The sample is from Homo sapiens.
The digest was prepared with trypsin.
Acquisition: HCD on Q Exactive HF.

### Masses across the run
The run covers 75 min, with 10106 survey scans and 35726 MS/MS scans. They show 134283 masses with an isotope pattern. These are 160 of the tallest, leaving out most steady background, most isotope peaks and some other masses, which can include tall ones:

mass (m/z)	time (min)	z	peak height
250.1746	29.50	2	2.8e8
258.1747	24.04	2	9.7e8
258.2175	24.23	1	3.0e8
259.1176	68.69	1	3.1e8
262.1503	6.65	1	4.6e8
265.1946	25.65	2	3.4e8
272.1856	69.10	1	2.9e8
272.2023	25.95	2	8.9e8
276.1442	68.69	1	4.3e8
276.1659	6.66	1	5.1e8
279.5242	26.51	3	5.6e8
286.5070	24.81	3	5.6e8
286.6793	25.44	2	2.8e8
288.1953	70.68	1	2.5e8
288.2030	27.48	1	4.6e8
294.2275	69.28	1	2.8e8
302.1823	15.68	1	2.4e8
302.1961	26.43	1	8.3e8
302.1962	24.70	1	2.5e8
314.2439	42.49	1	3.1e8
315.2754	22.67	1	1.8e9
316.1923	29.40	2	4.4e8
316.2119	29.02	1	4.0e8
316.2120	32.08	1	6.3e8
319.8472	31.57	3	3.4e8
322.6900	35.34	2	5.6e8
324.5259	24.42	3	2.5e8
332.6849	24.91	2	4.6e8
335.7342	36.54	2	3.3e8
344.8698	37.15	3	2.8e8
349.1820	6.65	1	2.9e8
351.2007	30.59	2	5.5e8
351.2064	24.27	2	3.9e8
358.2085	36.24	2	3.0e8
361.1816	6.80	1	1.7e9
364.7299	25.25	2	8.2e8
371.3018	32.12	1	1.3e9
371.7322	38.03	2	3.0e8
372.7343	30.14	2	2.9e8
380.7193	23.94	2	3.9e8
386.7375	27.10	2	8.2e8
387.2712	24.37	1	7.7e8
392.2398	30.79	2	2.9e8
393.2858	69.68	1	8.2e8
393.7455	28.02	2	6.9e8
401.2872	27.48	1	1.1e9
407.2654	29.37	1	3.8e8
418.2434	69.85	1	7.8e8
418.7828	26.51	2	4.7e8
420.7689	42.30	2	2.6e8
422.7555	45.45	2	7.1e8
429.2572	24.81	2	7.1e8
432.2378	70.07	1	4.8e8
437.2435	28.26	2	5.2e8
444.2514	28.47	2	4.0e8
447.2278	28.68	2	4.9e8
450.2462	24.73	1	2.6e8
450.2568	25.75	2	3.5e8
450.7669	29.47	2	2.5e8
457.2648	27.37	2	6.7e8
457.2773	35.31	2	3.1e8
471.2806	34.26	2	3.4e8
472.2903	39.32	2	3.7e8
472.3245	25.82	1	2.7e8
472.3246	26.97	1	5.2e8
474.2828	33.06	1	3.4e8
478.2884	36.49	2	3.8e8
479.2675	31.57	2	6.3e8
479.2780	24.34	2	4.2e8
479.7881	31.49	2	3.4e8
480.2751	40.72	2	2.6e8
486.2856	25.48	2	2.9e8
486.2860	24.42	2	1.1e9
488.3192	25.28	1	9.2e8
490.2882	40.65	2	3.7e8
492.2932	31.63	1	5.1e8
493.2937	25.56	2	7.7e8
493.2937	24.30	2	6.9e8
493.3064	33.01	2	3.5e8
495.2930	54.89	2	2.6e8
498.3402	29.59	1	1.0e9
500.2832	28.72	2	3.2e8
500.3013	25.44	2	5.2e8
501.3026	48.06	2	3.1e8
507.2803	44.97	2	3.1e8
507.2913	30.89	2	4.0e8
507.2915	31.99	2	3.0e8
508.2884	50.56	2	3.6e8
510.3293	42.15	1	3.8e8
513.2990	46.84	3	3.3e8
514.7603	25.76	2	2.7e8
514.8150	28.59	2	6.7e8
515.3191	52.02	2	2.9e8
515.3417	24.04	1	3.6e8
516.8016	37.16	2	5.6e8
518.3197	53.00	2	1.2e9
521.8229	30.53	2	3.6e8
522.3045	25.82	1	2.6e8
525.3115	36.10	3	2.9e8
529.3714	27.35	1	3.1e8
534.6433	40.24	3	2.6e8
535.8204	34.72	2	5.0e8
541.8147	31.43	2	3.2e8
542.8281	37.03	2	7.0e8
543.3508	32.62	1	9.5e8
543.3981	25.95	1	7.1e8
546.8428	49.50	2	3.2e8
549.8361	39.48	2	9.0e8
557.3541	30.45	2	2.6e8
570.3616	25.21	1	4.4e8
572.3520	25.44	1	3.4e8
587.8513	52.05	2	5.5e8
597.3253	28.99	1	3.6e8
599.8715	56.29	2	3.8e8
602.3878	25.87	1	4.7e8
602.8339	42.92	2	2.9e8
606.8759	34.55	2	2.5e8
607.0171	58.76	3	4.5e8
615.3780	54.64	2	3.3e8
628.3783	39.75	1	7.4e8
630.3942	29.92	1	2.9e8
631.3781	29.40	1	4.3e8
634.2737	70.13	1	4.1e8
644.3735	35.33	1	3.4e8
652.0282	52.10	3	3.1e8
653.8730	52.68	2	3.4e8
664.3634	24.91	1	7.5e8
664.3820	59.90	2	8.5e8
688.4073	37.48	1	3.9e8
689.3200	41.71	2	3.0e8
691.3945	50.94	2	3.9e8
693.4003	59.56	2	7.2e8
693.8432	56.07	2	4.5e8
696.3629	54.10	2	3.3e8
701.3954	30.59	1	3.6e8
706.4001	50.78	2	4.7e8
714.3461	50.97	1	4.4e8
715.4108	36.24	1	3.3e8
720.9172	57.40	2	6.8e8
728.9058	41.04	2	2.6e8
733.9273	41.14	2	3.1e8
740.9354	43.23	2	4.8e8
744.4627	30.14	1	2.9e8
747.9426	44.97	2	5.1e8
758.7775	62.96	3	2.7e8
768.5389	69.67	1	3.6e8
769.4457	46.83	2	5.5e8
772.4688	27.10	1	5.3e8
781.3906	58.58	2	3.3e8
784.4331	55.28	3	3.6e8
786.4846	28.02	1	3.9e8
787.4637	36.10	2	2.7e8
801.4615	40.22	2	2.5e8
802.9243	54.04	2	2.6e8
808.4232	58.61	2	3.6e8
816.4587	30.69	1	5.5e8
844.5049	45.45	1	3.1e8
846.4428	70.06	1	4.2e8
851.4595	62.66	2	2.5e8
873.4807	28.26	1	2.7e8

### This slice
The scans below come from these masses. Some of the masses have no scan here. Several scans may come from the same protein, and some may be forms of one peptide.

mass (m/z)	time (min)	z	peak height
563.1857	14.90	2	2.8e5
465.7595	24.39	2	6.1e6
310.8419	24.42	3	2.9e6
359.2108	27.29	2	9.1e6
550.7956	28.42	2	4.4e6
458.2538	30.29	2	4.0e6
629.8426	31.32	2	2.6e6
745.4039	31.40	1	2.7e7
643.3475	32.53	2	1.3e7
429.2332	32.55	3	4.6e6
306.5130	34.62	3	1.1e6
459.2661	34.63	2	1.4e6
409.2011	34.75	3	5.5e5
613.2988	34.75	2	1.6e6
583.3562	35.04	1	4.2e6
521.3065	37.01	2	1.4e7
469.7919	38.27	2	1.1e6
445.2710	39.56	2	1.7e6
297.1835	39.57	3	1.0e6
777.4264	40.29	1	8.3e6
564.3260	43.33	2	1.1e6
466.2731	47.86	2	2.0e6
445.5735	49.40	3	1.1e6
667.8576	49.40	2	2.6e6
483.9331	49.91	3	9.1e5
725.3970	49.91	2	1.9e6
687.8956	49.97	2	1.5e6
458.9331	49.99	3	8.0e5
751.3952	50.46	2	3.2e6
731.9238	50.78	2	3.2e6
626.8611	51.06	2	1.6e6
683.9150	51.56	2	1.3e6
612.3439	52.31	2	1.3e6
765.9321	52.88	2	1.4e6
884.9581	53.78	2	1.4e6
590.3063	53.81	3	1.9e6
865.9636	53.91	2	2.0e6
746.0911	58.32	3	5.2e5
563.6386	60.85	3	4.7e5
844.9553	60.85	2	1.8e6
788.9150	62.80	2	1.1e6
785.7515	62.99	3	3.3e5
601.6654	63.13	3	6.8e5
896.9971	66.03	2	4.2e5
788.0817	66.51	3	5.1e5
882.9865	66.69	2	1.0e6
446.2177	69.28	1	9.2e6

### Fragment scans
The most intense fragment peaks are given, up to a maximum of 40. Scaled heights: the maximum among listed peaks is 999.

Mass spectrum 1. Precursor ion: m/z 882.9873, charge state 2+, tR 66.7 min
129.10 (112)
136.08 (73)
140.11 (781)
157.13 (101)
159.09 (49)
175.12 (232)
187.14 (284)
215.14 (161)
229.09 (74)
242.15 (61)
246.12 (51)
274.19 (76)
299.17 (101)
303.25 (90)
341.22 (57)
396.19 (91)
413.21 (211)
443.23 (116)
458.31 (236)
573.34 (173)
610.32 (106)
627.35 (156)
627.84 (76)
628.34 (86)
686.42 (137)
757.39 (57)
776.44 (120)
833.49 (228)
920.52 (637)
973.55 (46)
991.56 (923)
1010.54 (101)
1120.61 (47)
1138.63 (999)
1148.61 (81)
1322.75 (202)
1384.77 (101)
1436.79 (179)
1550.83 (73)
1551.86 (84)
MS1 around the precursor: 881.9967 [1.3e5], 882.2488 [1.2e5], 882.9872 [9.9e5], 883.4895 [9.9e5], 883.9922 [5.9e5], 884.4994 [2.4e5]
Assignments: y1 = 175.12; a2 = 187.14; b2 = 215.14; NN internal = 229.09; y2 = 274.19; NK(+56.03) internal = 299.17; NNK(+56.03) internal = 413.21; b4 = 443.23; y3 = 458.31; y4 = 573.34; b5-NH3 = 610.32; b5 = 627.35; y5 = 686.42; b6-NH3 = 757.39; y6 = 833.49; y7 = 920.52; y8-H2O = 973.55; y8 = 991.56; y9-H2O = 1120.61; y9 = 1138.63; y10 = 1322.75; y11 = 1436.79; y12 = 1550.83
Peptide call: TLNNK(+56.03)FASFIDK(+56.03)VR [fairly high, 90%]

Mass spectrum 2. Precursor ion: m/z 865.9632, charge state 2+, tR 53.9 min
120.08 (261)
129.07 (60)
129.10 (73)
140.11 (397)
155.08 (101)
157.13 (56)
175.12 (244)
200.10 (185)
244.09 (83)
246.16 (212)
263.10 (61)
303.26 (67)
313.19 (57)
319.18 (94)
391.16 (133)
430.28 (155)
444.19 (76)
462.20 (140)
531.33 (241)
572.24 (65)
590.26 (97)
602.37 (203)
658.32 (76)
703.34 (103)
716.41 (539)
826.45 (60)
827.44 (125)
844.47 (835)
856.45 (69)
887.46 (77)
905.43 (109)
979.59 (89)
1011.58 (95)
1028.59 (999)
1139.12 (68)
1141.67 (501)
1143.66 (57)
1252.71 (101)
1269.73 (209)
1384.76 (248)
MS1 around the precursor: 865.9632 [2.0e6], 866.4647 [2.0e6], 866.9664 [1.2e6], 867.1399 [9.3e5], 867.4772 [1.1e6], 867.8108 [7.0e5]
Assignments: immonium F = 120.08; b2 = 129.07; y1 = 175.12; b3 = 200.10; DQ internal = 244.09; y2 = 246.16; FD internal = 263.10; K(+56.03)Q internal = 313.19; FDQ internal = 391.16; y3 = 430.28; b5-H2O = 444.19; b5 = 462.20; y4 = 531.33; b6-H2O = 572.24; b6 = 590.26; y5 = 602.37; b7 = 703.34; y6 = 716.41; y7-H2O = 826.45; y7-NH3 = 827.44; y7 = 844.47; b8 = 887.46; y8 = 1028.59; y9 = 1141.67; y10-NH3 = 1252.71; y10 = 1269.73; y11 = 1384.76
Peptide call: AGAFDQLK(+56.03)QNATK(+56.03)AR [fairly high, 90%]

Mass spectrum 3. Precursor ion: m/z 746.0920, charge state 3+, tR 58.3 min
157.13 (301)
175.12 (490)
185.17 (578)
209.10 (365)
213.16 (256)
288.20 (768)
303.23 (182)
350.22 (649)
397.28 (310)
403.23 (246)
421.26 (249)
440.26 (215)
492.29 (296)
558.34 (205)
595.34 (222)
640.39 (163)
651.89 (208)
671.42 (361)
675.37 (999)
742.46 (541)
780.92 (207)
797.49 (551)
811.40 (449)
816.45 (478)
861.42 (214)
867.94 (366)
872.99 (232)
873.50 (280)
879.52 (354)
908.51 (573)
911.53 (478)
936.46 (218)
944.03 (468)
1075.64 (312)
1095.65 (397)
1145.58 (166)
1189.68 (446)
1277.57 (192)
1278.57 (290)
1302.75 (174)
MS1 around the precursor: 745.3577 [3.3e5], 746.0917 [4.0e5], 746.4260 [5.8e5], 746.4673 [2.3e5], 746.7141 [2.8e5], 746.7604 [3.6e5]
Assignments: y1 = 175.12; a2 = 185.17; HA internal = 209.10; b2 = 213.16; b3 = 350.22; b8^2 = 403.23; b4 = 421.26; y8^2 = 440.26; b5 = 492.29; y5 = 558.34; y12^2 = 595.34; y13^2 = 651.89; y6 = 671.42; y20^3 = 675.37; y7 = 742.46; y15^2 = 780.92; y16^2 = 816.45; y17^2 = 872.99; y17^2 iso1 = 873.50; y8 = 879.52; y18^2 = 908.51; y19^2 = 944.03; y10 = 1075.64; y12 = 1189.68; y13 = 1302.75
Peptide call: LVHAALAEELGGPVHALAIQAR [high, 99%]

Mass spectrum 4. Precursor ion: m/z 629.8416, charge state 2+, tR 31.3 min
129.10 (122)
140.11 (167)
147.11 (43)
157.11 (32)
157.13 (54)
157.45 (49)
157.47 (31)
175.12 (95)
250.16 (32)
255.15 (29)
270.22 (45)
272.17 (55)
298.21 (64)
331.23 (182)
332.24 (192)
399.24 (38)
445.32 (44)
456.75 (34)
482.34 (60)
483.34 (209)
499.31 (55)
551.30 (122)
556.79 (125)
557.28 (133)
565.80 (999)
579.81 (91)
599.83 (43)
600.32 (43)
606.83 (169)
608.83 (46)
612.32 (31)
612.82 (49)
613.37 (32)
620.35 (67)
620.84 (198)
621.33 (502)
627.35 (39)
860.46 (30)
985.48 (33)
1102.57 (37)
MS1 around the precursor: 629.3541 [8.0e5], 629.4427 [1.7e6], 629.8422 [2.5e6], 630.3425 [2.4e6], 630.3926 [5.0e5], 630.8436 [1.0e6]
Assignments: y1-H2O = 129.10; y1 = 147.11; b3 = 399.24; b7^2 = 456.75; b9^2 = 556.79; parent-H2O^2 = 620.84; parent-NH3^2 = 621.33; b5 = 627.35; y7 = 860.46; y9 = 1102.57
Peptide call: RLEVEREAEK [high, 99%]

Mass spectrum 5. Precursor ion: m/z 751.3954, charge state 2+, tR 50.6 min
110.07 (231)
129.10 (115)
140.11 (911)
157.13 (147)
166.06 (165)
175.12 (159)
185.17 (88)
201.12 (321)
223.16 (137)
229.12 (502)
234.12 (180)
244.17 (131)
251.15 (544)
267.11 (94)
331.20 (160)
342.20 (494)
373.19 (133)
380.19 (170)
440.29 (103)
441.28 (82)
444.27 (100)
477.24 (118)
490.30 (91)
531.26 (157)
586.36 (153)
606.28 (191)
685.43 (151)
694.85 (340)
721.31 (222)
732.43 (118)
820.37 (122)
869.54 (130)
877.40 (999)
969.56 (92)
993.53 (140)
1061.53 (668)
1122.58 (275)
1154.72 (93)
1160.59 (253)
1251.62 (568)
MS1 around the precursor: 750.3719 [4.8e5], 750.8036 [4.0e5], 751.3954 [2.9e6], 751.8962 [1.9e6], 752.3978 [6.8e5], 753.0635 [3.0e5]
Assignments: y1 = 175.12; a2 = 201.12; b2 = 229.12; b3 = 342.20; VK(+56.03)GV internal = 440.29; y5 = 477.24; y10^2 = 531.26; y6 = 606.28; y7 = 721.31; y8 = 820.37; y9 = 877.40; y10 = 1061.53; y11 = 1160.59
Peptide call: DILVK(+56.03)GVDESGASR [fairly high, 90%]

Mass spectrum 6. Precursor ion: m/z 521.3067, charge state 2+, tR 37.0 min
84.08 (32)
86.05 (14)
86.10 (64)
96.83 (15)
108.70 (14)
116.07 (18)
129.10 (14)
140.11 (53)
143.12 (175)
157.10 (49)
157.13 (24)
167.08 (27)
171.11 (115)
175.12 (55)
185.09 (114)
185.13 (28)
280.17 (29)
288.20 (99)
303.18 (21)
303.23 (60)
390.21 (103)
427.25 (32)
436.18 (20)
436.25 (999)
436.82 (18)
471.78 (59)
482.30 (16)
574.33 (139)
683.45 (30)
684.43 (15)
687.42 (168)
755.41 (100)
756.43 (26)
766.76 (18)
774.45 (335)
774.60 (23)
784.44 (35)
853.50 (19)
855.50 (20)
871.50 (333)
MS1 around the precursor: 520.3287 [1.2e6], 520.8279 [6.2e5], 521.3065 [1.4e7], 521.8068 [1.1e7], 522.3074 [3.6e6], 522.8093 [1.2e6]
Assignments: immonium L/I = 86.10; a2 = 143.12; PS-CO internal = 157.10; PS-H2O internal = 167.08; b2 = 171.11; y1 = 175.12; PS internal = 185.09; y2 = 303.18; y3 = 390.21; y7-H2O^2 = 427.25; y7^2 = 436.25; y8^2 = 471.78; y4 = 574.33; y5 = 687.42; y6 = 774.45; y7 = 871.50
Peptide call: VAPSLK(+56.03)SQR [fairly high, 90%]

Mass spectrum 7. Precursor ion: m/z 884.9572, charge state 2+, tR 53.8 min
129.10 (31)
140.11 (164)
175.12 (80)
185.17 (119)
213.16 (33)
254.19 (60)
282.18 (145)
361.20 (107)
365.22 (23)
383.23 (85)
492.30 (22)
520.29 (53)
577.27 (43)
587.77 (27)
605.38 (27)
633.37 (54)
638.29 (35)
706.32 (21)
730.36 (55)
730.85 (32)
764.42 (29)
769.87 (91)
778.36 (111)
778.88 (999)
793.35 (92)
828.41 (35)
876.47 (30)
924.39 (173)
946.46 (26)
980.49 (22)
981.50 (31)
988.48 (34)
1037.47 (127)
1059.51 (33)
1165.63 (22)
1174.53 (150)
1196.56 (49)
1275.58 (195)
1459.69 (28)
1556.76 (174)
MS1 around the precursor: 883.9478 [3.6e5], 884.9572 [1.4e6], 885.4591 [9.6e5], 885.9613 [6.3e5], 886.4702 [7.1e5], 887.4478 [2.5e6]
Assignments: y1 = 175.12; a2 = 185.17; b2 = 213.16; PK(+56.03)-CO internal = 254.19; PK(+56.03) internal = 282.18; y2 = 361.20; PK(+56.03)T-H2O internal = 365.22; PK(+56.03)T internal = 383.23; PK(+56.03)TH internal = 520.29; y4 = 577.27; y9^2 = 587.77; PK(+56.03)THL internal = 633.37; y10^2 = 638.29; y5 = 706.32; y11^2 = 730.36; PK(+56.03)THLM internal = 764.42; y12-H2O^2 = 769.87; y12^2 = 778.88; y6 = 793.35; y13^2 = 828.41; y7 = 924.39; y8 = 1037.47; y9 = 1174.53; y10 = 1275.58; y11 = 1459.69; y12 = 1556.76
Peptide call: LVPK(+56.03)THLMSESEWR [fairly high, 90%]

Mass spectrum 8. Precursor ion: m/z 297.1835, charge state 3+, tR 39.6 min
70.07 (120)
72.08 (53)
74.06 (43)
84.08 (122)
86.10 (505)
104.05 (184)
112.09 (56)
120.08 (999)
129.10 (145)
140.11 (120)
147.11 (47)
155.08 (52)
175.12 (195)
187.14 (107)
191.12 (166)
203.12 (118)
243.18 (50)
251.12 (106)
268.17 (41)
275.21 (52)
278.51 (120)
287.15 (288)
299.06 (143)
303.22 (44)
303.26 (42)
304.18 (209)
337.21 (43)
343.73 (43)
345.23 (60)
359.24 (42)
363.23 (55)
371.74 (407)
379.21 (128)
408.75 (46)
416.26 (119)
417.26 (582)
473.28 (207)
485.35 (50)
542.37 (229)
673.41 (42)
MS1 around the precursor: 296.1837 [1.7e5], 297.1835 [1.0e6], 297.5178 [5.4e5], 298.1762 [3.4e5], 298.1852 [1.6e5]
Assignments: immonium L/I = 86.10; immonium R-NH3 = 112.09; immonium F = 120.08; y1 = 175.12; b2-NH3 = 287.15; b2 = 304.18; y2 = 359.24; y6-NH3^2 = 363.23; y6^2 = 371.74; y3 = 416.26; b3 = 417.26; y4 = 473.28
Peptide call: FRIGGK(+56.03)R [fairly high, 90%]

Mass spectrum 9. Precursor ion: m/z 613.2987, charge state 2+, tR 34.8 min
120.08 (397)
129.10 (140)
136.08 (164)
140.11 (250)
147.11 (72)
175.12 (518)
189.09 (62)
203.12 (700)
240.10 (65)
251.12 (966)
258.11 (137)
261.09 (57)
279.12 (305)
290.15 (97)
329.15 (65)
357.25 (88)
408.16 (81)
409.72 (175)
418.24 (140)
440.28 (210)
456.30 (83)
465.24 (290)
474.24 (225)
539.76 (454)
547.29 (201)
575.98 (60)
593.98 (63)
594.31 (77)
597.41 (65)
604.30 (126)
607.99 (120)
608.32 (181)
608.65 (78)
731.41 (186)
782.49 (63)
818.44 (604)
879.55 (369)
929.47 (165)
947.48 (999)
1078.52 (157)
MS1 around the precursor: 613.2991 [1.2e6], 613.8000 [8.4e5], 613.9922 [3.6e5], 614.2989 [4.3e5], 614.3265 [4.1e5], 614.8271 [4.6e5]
Assignments: immonium F = 120.08; y1 = 175.12; a2 = 251.12; ME internal = 261.09; b2 = 279.12; y2 = 290.15; b3 = 408.16; y6^2 = 409.72; y3 = 418.24; y7-H2O^2 = 465.24; y7^2 = 474.24; y8^2 = 539.76; y4 = 547.29; parent-H2O^2 = 604.30; y5 = 731.41; y6 = 818.44; y7-H2O = 929.47; y7 = 947.48; y8 = 1078.52
Peptide call: FMESK(+56.03)EKDR [fairly high, 90%]

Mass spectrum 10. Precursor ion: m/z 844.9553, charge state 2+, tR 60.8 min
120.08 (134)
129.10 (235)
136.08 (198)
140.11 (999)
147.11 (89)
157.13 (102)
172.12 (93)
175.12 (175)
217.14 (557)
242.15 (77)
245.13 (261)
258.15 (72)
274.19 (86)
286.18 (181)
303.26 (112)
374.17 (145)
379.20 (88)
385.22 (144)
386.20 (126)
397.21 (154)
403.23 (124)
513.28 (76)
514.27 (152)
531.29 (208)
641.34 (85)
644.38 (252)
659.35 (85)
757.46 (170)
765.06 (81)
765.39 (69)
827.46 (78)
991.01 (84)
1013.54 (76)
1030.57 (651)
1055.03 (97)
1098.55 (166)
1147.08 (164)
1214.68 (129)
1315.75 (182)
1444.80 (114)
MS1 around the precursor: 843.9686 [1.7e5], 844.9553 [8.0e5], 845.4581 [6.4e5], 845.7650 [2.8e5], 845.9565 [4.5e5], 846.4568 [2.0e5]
Assignments: y1-H2O = 129.10; y1 = 147.11; a2 = 217.14; LQ internal = 242.15; b2 = 245.13; y2-NH3 = 258.15; TK(+56.03) internal = 286.18; b3 = 374.17; y3-H2O = 385.22; y3-NH3 = 386.20; y3 = 403.23; y4-H2O = 513.28; y4-NH3 = 514.27; y4 = 531.29; b5-H2O = 641.34; y5 = 644.38; b5 = 659.35; y6 = 757.46; y7-NH3 = 827.46; y8-NH3 = 1013.54; y8 = 1030.57; y9 = 1214.68; y10 = 1315.75; y11 = 1444.80
Peptide call: MLETK(+56.03)WSLLQQQK [fairly high, 90%]

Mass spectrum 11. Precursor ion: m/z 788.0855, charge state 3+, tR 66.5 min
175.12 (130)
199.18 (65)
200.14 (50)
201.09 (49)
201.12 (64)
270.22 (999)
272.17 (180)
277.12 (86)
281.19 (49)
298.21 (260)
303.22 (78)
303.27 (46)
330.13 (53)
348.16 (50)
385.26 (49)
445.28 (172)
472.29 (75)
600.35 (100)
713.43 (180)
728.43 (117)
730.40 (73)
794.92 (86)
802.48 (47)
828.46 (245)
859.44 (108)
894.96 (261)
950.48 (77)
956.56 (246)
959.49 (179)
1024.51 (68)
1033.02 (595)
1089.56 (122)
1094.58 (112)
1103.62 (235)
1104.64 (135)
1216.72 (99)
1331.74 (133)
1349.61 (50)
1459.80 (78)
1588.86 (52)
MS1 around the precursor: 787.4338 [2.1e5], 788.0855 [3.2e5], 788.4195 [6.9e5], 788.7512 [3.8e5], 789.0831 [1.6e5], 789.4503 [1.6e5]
Assignments: y1 = 175.12; EA internal = 201.09; SL internal = 201.12; a2 = 270.22; y2 = 272.17; FE internal = 277.12; b2-NH3 = 281.19; b2 = 298.21; EAE internal = 330.13; FEA internal = 348.16; y3 = 385.26; b3 = 445.28; y4 = 472.29; y5 = 600.35; y6 = 713.43; y12^2 = 730.40; y13^2 = 794.92; y7 = 828.46; y14^2 = 859.44; y15^2 = 894.96; y16-H2O^2 = 950.48; y8 = 956.56; y16^2 = 959.49; y17-NH3^2 = 1024.51; y17^2 = 1033.02; y18^2 = 1089.56; b18^2 = 1094.58; y9 = 1103.62; y10 = 1216.72; y11 = 1331.74; y12 = 1459.80; y13 = 1588.86
Peptide call: K(+56.03)LFEAEEQDLFKDIQSLPR [medium, 75%] / (+56.03)-KLFEAEEQDLFKDIQSLPR [very low, 15%]
These differ only in where the modification sits.

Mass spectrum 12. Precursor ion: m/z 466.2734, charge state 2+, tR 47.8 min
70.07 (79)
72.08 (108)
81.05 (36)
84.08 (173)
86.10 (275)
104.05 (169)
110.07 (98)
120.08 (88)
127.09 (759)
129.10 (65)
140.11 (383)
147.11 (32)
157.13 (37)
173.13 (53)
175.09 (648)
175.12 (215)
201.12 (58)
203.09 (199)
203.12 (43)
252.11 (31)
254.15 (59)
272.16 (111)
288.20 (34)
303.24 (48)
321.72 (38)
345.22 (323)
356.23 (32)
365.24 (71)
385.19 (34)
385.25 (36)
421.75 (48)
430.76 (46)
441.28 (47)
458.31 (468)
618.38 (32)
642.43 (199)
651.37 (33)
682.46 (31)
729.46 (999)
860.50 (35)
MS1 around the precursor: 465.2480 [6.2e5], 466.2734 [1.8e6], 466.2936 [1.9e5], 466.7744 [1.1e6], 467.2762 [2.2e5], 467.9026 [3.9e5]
Assignments: immonium L/I = 86.10; immonium M = 104.05; a2 = 175.09; y1 = 175.12; b2 = 203.09; SK(+56.03)-H2O internal = 254.15; SK(+56.03) internal = 272.16; y2 = 288.20; y5^2 = 321.72; y3 = 345.22; y6-H2O^2 = 356.23; y6^2 = 365.24; SK(+56.03)L internal = 385.25; y7-H2O^2 = 421.75; y7^2 = 430.76; y4-NH3 = 441.28; y4 = 458.31; y5 = 642.43; y6 = 729.46; y7 = 860.50
Peptide call: AMSK(+56.03)LGLR [fairly high, 90%]

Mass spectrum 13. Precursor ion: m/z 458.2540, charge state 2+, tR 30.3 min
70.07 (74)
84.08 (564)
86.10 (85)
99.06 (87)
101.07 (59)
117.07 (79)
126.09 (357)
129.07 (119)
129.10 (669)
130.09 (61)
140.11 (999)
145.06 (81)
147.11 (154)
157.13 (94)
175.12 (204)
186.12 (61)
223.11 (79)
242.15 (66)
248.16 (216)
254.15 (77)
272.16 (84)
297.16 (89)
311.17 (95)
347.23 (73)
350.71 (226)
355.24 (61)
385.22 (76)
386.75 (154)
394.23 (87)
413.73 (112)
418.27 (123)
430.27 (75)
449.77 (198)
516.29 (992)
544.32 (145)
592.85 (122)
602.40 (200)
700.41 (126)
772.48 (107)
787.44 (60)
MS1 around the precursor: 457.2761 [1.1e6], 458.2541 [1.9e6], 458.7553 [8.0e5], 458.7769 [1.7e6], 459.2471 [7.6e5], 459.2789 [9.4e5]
Assignments: immonium L/I = 86.10; a2 = 101.07; b2 = 129.07; y1 = 175.12; y6^2 = 350.71; y3-NH3 = 385.22; y7^2 = 394.23; y8-H2O^2 = 413.73; y5 = 516.29; y6 = 700.41; y7 = 787.44
Peptide call: AGSK(+56.03)GGNLR [fairly high, 90%]

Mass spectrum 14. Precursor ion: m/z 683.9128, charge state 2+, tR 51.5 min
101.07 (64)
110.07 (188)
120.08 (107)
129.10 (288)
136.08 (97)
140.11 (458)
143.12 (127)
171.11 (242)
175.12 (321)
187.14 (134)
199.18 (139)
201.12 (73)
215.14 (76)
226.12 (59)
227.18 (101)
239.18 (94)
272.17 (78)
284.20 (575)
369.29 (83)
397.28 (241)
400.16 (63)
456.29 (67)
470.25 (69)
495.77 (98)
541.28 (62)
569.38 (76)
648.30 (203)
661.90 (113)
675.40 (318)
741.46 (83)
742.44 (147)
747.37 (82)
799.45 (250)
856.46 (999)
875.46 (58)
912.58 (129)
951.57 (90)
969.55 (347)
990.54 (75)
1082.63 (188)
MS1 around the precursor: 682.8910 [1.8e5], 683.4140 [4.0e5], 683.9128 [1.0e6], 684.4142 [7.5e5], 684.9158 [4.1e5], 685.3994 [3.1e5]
Assignments: immonium Q = 101.07; a2 = 143.12; b2 = 171.11; y1 = 175.12; IL-CO internal = 199.18; PQ internal = 226.12; IL internal = 227.18; b3 = 284.20; a4 = 369.29; b4 = 397.28; y7 = 799.45; y8 = 856.46; y9 = 969.55; y10 = 1082.63
Peptide call: AVILIGGPQK(+56.03)GTR via the M+1 peak [fairly high, 90%]

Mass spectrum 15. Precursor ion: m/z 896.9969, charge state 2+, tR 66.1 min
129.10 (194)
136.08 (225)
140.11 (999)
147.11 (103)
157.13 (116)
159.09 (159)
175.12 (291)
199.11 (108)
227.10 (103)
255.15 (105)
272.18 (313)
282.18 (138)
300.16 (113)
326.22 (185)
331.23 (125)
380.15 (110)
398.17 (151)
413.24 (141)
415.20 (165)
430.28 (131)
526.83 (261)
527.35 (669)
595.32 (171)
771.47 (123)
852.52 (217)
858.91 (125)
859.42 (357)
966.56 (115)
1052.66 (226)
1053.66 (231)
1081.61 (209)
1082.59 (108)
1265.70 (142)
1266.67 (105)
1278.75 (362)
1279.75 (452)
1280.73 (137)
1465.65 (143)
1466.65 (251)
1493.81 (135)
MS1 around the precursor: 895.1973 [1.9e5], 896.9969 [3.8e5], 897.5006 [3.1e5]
Assignments: y1-H2O = 129.10; y1 = 147.11; immonium W = 159.09; a2 = 272.18; y3 = 331.23; DLK(+56.03) internal = 413.24; b3 = 415.20; y5 = 527.35; y8 = 852.52; y9 = 966.56; y10 = 1081.61; y11 = 1265.70; y13 = 1493.81
Peptide call: WLDLK(+56.03)DNPLDPVLAK [fairly high, 90%]

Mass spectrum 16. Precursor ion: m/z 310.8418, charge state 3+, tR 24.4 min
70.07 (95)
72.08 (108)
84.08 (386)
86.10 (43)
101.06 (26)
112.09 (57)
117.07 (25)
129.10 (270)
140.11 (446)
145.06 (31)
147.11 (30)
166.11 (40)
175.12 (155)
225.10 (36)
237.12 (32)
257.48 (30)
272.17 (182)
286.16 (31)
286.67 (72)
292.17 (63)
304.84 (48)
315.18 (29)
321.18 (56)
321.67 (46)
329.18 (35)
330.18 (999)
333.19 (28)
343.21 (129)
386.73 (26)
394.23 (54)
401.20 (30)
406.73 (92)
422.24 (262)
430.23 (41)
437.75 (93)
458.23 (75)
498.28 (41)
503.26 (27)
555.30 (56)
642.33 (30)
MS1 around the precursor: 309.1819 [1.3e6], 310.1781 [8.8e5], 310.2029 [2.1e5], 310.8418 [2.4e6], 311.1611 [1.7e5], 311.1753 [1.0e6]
Assignments: immonium P = 70.07; immonium R-NH3 = 112.09; SG-CO internal = 117.07; SG internal = 145.06; y1 = 175.12; y2 = 272.17; y5^2 = 286.67; parent-H2O^3 = 304.84; y6-NH3^2 = 321.67; K(+56.03)SG internal = 329.18; y7^2 = 422.24; y4-NH3 = 498.28; y5-NH3 = 555.30
Peptide call: SK(+56.03)SGSRPR [fairly high, 90%]

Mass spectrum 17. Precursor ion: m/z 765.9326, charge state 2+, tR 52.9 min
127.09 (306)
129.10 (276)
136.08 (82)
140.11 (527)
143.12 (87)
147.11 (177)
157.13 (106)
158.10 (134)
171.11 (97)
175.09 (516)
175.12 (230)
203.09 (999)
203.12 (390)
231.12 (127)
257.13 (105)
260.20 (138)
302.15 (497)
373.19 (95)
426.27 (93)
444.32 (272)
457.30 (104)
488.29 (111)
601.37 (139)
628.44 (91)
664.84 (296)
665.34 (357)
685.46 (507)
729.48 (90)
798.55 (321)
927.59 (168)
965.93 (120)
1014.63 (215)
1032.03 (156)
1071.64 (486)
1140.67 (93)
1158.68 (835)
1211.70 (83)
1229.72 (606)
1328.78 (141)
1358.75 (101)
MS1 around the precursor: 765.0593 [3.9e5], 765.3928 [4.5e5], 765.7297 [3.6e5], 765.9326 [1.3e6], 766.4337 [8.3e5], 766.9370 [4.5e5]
Assignments: y1-H2O = 129.10; VA-CO internal = 143.12; y1 = 147.11; VA internal = 171.11; a2 = 175.09; b2 = 203.09; MV-CO internal = 203.12; MV internal = 231.12; y2 = 260.20; b3 = 302.15; b4 = 373.19; y3 = 444.32; y4 = 628.44; y5 = 685.46; y6 = 798.55; y7 = 927.59; y8 = 1014.63; y9 = 1071.64; y10-H2O = 1140.67; y10 = 1158.68; y11-H2O = 1211.70; y11 = 1229.72; y12 = 1328.78
Peptide call: AMVASGSELGK(+56.03)K(+56.03)LK [fairly high, 90%]

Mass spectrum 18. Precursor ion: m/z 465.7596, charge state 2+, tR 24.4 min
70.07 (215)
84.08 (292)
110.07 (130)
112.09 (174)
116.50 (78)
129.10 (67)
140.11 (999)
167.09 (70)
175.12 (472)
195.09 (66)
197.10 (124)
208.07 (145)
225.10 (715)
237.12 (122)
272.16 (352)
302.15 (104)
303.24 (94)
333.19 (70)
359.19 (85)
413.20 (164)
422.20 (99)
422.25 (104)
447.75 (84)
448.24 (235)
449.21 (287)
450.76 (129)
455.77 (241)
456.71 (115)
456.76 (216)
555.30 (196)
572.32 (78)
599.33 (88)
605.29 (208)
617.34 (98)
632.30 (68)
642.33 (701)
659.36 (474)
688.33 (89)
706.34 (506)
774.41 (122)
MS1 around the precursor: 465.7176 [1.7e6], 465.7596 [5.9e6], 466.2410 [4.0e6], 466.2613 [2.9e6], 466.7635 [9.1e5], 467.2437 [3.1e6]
Assignments: immonium P = 70.07; immonium R-NH3 = 112.09; y1 = 175.12; b2 = 272.16; b3 = 359.19; y7^2 = 422.25; parent-H2O^2 = 456.76; y5-NH3 = 555.30; y5 = 572.32; b6-NH3 = 642.33; b6 = 659.36
Peptide call: SK(+56.03)SGSRPR [fairly high, 90%]

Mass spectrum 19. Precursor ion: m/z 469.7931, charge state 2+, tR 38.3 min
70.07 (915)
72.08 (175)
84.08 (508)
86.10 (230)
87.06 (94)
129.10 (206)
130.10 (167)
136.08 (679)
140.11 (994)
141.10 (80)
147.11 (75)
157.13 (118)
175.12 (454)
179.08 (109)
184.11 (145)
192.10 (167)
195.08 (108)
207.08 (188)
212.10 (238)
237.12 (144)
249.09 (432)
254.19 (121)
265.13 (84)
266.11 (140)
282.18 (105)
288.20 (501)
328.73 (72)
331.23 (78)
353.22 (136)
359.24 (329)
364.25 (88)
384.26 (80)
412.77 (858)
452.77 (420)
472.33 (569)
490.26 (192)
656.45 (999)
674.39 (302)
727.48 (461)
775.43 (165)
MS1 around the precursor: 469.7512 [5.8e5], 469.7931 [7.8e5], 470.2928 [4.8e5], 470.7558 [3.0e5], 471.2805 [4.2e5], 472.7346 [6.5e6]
Assignments: immonium P = 70.07; immonium L/I = 86.10; a1 = 87.06; y1 = 175.12; a2 = 184.11; b2-NH3 = 195.08; b2 = 212.10; b3-H2O = 265.13; b3-NH3 = 266.11; y4^2 = 328.73; PAK(+56.03) internal = 353.22; y2 = 359.24; y5^2 = 364.25; y6^2 = 412.77; y3 = 472.33; y4 = 656.45; y5 = 727.48
Peptide call: NPAK(+56.03)LK(+56.03)R [fairly high, 90%]

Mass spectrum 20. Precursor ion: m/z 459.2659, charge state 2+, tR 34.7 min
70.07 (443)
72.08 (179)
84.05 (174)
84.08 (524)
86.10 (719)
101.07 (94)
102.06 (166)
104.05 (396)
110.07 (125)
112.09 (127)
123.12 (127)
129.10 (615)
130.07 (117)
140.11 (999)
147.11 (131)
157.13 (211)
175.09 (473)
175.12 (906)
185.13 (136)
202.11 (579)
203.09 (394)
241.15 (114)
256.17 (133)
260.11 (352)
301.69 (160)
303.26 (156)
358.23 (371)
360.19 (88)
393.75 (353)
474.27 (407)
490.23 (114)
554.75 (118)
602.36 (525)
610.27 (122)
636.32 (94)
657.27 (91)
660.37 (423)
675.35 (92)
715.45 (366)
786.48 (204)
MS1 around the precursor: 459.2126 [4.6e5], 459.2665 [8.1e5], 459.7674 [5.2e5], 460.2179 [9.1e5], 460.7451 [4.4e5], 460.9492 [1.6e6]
Assignments: immonium E-H2O = 84.05; immonium K-NH3 = 84.08; immonium L/I = 86.10; immonium E = 102.06; immonium M = 104.05; immonium R-NH3 = 112.09; AL-CO internal = 157.13; a2 = 175.09; y1 = 175.12; AL internal = 185.13; b2 = 203.09; y5^2 = 301.69; y6^2 = 358.23; y7^2 = 393.75; y4 = 474.27; y5 = 602.36; y6 = 715.45; y7 = 786.48
Peptide call: MALKEGLR [high, 99%]

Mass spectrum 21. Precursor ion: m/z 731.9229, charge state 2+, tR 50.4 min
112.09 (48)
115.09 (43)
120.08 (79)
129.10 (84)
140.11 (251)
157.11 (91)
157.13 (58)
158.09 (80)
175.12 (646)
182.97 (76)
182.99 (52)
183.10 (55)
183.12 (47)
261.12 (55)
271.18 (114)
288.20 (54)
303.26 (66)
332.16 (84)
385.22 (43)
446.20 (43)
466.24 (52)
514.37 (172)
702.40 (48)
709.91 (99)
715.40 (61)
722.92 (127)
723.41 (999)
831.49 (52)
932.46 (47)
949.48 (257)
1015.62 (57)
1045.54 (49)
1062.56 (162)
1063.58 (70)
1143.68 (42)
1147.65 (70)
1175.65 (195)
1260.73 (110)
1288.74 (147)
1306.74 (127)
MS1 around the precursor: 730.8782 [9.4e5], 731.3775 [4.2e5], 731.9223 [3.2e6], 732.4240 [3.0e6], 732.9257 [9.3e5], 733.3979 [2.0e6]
Assignments: nothing assigned
Peptide call: no confident match

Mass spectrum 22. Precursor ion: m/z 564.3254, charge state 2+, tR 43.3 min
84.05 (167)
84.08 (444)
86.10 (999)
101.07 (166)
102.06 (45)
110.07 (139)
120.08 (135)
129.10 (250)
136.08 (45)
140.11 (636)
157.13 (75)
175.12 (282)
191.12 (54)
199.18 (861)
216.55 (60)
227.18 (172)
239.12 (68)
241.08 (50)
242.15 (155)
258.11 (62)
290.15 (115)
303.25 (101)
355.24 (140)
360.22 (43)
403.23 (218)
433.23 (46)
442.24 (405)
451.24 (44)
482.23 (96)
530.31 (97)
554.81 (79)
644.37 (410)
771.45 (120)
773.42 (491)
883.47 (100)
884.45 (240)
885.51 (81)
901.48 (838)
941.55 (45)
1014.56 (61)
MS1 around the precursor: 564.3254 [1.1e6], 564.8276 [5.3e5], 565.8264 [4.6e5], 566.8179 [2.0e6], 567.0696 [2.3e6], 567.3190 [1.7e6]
Assignments: immonium E-H2O = 84.05; immonium L/I = 86.10; immonium Q = 101.07; immonium E = 102.06; y1 = 175.12; a2 = 199.18; b2 = 227.18; IQ internal = 242.15; QE internal = 258.11; y2 = 290.15; b3 = 355.24; y3 = 403.23; y7-H2O^2 = 442.24; y7^2 = 451.24; y5 = 644.37; y6 = 773.42; y7-NH3 = 884.45; y7 = 901.48; y8 = 1014.56
Peptide call: LIQEGK(+56.03)LDR [fairly high, 90%]

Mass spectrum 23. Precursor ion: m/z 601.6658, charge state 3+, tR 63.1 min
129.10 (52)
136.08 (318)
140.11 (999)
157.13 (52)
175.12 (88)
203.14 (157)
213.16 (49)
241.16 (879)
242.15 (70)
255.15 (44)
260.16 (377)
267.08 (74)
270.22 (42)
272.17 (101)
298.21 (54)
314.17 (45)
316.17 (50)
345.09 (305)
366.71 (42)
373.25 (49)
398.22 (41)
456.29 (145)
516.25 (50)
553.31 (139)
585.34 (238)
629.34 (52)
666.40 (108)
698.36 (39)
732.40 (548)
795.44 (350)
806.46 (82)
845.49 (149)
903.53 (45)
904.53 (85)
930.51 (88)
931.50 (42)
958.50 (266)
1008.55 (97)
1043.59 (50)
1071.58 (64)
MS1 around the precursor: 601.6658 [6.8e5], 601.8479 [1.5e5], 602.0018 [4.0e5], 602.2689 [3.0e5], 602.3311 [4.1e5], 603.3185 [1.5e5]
Assignments: immonium Y = 136.08; y1 = 175.12; y2-NH3 = 255.15; y2 = 272.17; EK(+56.03) internal = 314.17; y5^2 = 366.71; b7^2 = 398.22; y3 = 456.29; b5 = 553.31; y4 = 585.34; b6 = 666.40; y5 = 732.40; b7 = 795.44; y6 = 845.49; a8 = 930.51; b8 = 958.50; y7 = 1008.55; a9 = 1043.59; b9 = 1071.58
Peptide call: LRAPDLEYLFEK(+56.03)PR [fairly high, 90%]

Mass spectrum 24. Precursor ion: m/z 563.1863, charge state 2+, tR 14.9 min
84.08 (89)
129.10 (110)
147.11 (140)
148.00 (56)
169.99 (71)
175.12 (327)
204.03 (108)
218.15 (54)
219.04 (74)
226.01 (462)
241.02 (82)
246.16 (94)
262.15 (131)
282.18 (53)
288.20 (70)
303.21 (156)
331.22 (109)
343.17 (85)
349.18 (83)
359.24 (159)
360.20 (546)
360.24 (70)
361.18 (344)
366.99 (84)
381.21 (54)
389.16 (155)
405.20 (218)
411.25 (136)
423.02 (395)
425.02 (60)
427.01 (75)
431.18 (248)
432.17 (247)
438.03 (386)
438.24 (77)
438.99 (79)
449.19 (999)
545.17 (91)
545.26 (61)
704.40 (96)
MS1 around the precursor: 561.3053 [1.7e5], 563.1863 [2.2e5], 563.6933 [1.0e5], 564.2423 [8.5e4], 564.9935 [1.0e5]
Assignments: nothing assigned
Peptide call: none found

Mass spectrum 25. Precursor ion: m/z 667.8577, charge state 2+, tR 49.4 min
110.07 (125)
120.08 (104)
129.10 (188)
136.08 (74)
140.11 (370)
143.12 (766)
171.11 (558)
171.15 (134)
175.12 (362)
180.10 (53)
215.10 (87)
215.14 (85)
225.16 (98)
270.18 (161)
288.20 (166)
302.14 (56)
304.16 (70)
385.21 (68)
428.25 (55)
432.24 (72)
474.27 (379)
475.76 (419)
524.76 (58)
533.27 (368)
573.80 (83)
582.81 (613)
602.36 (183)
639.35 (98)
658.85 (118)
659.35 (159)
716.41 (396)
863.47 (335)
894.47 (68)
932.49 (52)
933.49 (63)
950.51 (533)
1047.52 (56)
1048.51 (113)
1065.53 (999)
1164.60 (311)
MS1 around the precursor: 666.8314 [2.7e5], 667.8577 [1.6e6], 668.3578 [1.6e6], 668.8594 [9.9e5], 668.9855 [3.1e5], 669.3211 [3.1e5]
Assignments: immonium F = 120.08; a2 = 143.12; b2 = 171.11; y1 = 175.12; VD internal = 215.10; b3 = 270.18; VDS internal = 302.14; y2 = 304.16; b4 = 385.21; KGLE internal = 428.25; y7^2 = 432.24; y4 = 474.27; y8^2 = 475.76; y9-NH3^2 = 524.76; y9^2 = 533.27; y10-H2O^2 = 573.80; y10^2 = 582.81; y5 = 602.36; y11^2 = 639.35; parent-H2O^2 = 658.85; parent-NH3^2 = 659.35; y6 = 716.41; y7 = 863.47; y8-H2O = 932.49; y8-NH3 = 933.49; y8 = 950.51; y9-H2O = 1047.52; y9-NH3 = 1048.51; y9 = 1065.53; y10 = 1164.60
Peptide call: GLVDSFNKGLER [high, 99%]

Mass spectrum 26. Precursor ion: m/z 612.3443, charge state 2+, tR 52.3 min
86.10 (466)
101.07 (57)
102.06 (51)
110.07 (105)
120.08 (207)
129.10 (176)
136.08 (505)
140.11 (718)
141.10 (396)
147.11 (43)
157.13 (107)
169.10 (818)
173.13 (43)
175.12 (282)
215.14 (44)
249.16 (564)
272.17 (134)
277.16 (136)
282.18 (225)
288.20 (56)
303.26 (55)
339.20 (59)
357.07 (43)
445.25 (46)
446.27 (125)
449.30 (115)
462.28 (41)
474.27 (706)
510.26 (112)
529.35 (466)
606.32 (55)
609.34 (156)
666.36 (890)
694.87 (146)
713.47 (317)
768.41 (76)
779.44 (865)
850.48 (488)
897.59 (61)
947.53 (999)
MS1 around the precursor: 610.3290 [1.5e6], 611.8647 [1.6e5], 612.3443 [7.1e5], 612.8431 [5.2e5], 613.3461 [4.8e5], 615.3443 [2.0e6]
Assignments: immonium L/I = 86.10; immonium Y = 136.08; PA-CO internal = 141.10; PA internal = 169.10; y1 = 175.12; a2 = 249.16; b2 = 277.16; LPA internal = 282.18; PALG internal = 339.20; b4 = 445.25; y3 = 446.27; y8^2 = 474.27; y4 = 609.34; y5 = 666.36; y6 = 779.44; y7 = 850.48; y8 = 947.53
Peptide call: YLPALGYSK(+56.03)R [fairly high, 90%]

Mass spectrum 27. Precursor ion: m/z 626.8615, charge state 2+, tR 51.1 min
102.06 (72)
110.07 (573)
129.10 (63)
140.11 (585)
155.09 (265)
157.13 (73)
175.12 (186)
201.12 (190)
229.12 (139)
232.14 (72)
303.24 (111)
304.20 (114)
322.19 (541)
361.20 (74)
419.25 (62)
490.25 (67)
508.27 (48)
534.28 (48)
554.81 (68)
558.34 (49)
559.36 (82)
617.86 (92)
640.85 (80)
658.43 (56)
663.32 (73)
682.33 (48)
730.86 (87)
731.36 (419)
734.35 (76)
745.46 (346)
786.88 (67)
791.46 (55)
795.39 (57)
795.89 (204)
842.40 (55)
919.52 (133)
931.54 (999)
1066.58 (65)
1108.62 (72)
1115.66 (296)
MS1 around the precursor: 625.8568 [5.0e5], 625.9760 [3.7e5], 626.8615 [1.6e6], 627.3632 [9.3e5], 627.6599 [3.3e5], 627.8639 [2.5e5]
Assignments: immonium H = 110.07; y1 = 175.12; b2 = 322.19; b3-H2O = 490.25; b3 = 508.27; y8^2 = 558.34; y4 = 559.36; parent-H2O^2 = 617.86; y5 = 658.43; y6 = 745.46; y7 = 931.54; y8 = 1115.66
Peptide call: HK(+56.03)WSVLK(+56.03)SR [fairly high, 90%]

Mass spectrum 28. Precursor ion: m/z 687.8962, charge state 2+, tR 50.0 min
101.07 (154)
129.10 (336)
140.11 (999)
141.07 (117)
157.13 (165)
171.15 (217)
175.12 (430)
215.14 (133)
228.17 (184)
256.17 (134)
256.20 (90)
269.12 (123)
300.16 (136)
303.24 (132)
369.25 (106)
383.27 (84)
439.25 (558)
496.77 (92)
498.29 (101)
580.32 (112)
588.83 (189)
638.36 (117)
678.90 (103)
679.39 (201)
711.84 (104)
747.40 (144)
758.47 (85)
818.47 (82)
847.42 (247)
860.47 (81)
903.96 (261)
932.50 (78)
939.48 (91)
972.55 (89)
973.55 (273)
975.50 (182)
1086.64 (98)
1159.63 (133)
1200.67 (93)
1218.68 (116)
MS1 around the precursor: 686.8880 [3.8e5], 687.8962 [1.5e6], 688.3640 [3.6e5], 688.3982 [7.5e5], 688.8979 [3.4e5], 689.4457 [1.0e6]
Assignments: a2 = 171.15; y1 = 175.12; b3 = 383.27; y7^2 = 439.25; y8^2 = 496.77; b4 = 498.29; y9-NH3^2 = 580.32; y9^2 = 588.83; y10^2 = 638.36; parent-H2O^2 = 678.90; parent-NH3^2 = 679.39; y6-NH3 = 747.40; y8-NH3 = 975.50; y9-NH3 = 1159.63; b10 = 1200.67
Peptide call: VVK(+56.03)DITNAFRR [fairly high, 90%]

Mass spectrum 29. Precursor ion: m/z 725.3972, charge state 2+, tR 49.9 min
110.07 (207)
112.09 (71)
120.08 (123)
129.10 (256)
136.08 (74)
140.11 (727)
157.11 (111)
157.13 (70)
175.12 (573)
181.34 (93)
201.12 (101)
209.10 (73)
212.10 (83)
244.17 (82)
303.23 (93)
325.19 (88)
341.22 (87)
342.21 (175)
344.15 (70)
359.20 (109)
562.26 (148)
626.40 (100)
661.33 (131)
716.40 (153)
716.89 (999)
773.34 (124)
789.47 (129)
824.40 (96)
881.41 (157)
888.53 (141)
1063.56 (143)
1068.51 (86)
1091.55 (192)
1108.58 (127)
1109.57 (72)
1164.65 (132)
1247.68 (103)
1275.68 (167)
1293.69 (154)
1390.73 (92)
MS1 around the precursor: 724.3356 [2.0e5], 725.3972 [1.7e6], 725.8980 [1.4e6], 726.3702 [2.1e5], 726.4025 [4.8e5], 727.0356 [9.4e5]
Assignments: immonium R-NH3 = 112.09; immonium F = 120.08; immonium Y = 136.08; y1-H2O = 157.11; y1 = 175.12; y2-NH3 = 342.21; b4 = 562.26; y5 = 626.40; b5 = 661.33; parent-H2O^2 = 716.40; parent-NH3^2 = 716.89; y6 = 789.47; b6 = 824.40; b7 = 881.41; y7 = 888.53; a9 = 1063.56; b9 = 1091.55; y9 = 1164.65; a10 = 1247.68; b10 = 1275.68; y10 = 1293.69
Peptide call: REFEVYGPIK(+56.03)R [fairly high, 90%]

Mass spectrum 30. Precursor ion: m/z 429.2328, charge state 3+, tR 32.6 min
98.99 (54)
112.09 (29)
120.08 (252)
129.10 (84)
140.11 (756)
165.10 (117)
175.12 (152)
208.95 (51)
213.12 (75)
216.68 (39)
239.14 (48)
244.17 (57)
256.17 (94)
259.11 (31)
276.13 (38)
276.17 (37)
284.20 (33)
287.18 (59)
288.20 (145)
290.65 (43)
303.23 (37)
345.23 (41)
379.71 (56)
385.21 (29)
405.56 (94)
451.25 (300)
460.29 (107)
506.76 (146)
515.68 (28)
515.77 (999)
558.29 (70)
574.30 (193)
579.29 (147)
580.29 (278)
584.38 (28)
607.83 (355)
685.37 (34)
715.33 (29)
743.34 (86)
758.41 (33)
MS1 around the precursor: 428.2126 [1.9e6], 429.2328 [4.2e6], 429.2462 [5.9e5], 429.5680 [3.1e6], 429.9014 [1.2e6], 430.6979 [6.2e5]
Assignments: immonium R-NH3 = 112.09; y1 = 175.12; b2-NH3 = 239.14; b2 = 256.17; y4^2 = 287.18; y2 = 288.20; b3 = 385.21; y9^3 = 405.56; y7^2 = 451.25; y8-H2O^2 = 506.76; y8^2 = 515.77; y9^2 = 607.83; y5-NH3 = 685.37
Peptide call: AK(+56.03)EAQERELR [fairly high, 90%]

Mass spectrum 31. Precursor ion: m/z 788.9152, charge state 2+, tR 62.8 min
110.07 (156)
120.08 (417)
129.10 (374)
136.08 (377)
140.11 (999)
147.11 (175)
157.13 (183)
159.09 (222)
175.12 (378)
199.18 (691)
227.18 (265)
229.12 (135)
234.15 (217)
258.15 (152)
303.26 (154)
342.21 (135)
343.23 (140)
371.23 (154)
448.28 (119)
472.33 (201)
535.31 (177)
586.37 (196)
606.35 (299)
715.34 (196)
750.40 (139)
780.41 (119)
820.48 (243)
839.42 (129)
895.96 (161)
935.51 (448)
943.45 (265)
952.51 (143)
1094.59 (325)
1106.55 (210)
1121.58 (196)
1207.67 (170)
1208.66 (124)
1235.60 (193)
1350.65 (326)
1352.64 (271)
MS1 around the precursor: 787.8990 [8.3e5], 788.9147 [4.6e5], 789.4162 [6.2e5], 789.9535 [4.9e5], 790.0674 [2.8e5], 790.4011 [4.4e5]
Assignments: y1-H2O = 129.10; y1 = 147.11; immonium W = 159.09; a2 = 199.18; b2 = 227.18; y2 = 234.15; b3 = 342.21; y4 = 448.28; y5 = 535.31; y6 = 606.35; parent-NH3^2 = 780.41; y8 = 820.48; y9 = 935.51; y10 = 1121.58; y12 = 1350.65
Peptide call: LLDNWDTLASTLSK [high, 99%]

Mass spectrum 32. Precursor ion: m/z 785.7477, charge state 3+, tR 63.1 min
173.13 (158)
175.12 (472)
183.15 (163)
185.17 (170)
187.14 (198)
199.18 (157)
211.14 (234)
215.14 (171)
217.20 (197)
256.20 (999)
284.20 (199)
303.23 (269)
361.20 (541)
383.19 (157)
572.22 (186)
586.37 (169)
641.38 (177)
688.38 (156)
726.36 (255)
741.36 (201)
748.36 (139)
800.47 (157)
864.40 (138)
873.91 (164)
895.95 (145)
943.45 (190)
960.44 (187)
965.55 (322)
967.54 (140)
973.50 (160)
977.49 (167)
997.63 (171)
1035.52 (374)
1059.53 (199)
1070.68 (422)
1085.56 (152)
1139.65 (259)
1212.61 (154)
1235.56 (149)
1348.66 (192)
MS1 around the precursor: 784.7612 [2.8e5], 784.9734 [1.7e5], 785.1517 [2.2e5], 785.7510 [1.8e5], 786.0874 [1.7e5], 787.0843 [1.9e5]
Assignments: y1 = 175.12; a2 = 256.20; b2 = 284.20; y2 = 361.20; y11^2 = 748.36; y6 = 864.40; y13^2 = 873.91; y7 = 977.49; y16^2 = 1035.52
Peptide call: K(+56.03)VPLLHNFHSFLYQPDWR via the M+2 peak [low, 40%]

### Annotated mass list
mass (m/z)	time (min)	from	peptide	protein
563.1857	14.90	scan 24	unknown	-
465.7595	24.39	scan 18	SK(+56.03)SGSRPR	LRRC59
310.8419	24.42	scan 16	SK(+56.03)SGSRPR	LRRC59
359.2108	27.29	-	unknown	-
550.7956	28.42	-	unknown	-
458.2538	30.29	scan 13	AGSK(+56.03)GGNLR	LRRC59
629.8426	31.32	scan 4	RLEVEREAEK	LRRC59
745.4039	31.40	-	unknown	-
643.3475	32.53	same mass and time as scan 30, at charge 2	AK(+56.03)EAQERELR	LRRC59
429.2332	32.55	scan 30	AK(+56.03)EAQERELR	LRRC59
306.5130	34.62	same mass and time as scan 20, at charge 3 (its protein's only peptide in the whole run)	MALKEGLR	A3GALT2 (rests on one peptide)
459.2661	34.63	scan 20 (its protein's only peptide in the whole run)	MALKEGLR	A3GALT2 (rests on one peptide)
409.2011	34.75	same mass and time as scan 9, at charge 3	FMESK(+56.03)EKDR	FDFT1
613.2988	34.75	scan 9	FMESK(+56.03)EKDR	FDFT1
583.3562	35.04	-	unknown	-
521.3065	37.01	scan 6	VAPSLK(+56.03)SQR	LMAN1
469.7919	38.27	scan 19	NPAK(+56.03)LK(+56.03)R	CCDC86
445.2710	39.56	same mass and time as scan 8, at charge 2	FRIGGK(+56.03)R	FDFT1
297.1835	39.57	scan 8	FRIGGK(+56.03)R	FDFT1
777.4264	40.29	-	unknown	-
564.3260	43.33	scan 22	LIQEGK(+56.03)LDR	NDUFB4
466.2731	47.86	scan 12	AMSK(+56.03)LGLR	NACA (or a close relative)
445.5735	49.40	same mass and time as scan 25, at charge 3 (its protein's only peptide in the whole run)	GLVDSFNKGLER	CRELD1 (rests on one peptide)
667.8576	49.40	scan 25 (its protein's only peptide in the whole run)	GLVDSFNKGLER	CRELD1 (rests on one peptide)
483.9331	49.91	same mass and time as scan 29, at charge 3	REFEVYGPIK(+56.03)R	SNRNP70
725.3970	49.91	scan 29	REFEVYGPIK(+56.03)R	SNRNP70
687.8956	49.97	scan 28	VVK(+56.03)DITNAFRR	PTAR1
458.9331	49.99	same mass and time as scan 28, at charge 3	VVK(+56.03)DITNAFRR	PTAR1
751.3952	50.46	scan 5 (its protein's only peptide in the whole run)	DILVK(+56.03)GVDESGASR	HSPA14 (rests on one peptide)
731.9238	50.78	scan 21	unknown	-
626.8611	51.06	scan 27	HK(+56.03)WSVLK(+56.03)SR	CYC1
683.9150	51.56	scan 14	AVILIGGPQK(+56.03)GTR via the M+1 peak	GMPPA
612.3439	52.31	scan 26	YLPALGYSK(+56.03)R	YARS1
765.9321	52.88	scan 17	AMVASGSELGK(+56.03)K(+56.03)LK	AK2
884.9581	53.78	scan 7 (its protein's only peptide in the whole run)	LVPK(+56.03)THLMSESEWR	CKS1B (rests on one peptide)
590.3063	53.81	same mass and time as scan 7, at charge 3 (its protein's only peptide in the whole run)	LVPK(+56.03)THLMSESEWR	CKS1B (rests on one peptide)
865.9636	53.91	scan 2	AGAFDQLK(+56.03)QNATK(+56.03)AR	SRP54
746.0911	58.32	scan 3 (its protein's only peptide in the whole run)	LVHAALAEELGGPVHALAIQAR	BOLA1 (rests on one peptide)
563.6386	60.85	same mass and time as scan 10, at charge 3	MLETK(+56.03)WSLLQQQK	KRT8 (or a close relative)
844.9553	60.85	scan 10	MLETK(+56.03)WSLLQQQK	KRT8 (or a close relative)
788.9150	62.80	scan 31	LLDNWDTLASTLSK	APOA1 of Bos taurus, a contaminant
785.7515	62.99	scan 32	K(+56.03)VPLLHNFHSFLYQPDWR via the M+2 peak (only a guess)	FDFT1, if the peptide is right
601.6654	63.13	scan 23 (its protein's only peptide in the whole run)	LRAPDLEYLFEK(+56.03)PR	SDHAF2 (rests on one peptide)
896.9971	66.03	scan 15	WLDLK(+56.03)DNPLDPVLAK	LRRC59
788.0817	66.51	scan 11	K(+56.03)LFEAEEQDLFKDIQSLPR (site uncertain)	EHD1
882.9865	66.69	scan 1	TLNNK(+56.03)FASFIDK(+56.03)VR	KRT8 (or a close relative)
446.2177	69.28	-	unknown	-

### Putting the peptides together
- Scans 1 and 10: 2 peptides of Keratin, type II cytoskeletal 8 (KRT8, P05787). These scans cover residues 97-110 and 118-130 of its 483 residues. 1 of the peptides could also come from a close relative.
- Scans 4, 13, 15, 16, 18 and 30: 5 peptides of Leucine-rich repeat-containing protein 59 (LRRC59, Q96AG4). These scans cover residues 4-12, 112-126, 162-171, 179-188 and 227-234 of its 307 residues.
- Scans 8 and 9: 2 peptides of Squalene synthase (FDFT1, P37268). These scans cover residues 19-25 and 111-119 of its 417 residues. Scan 32 may belong here too.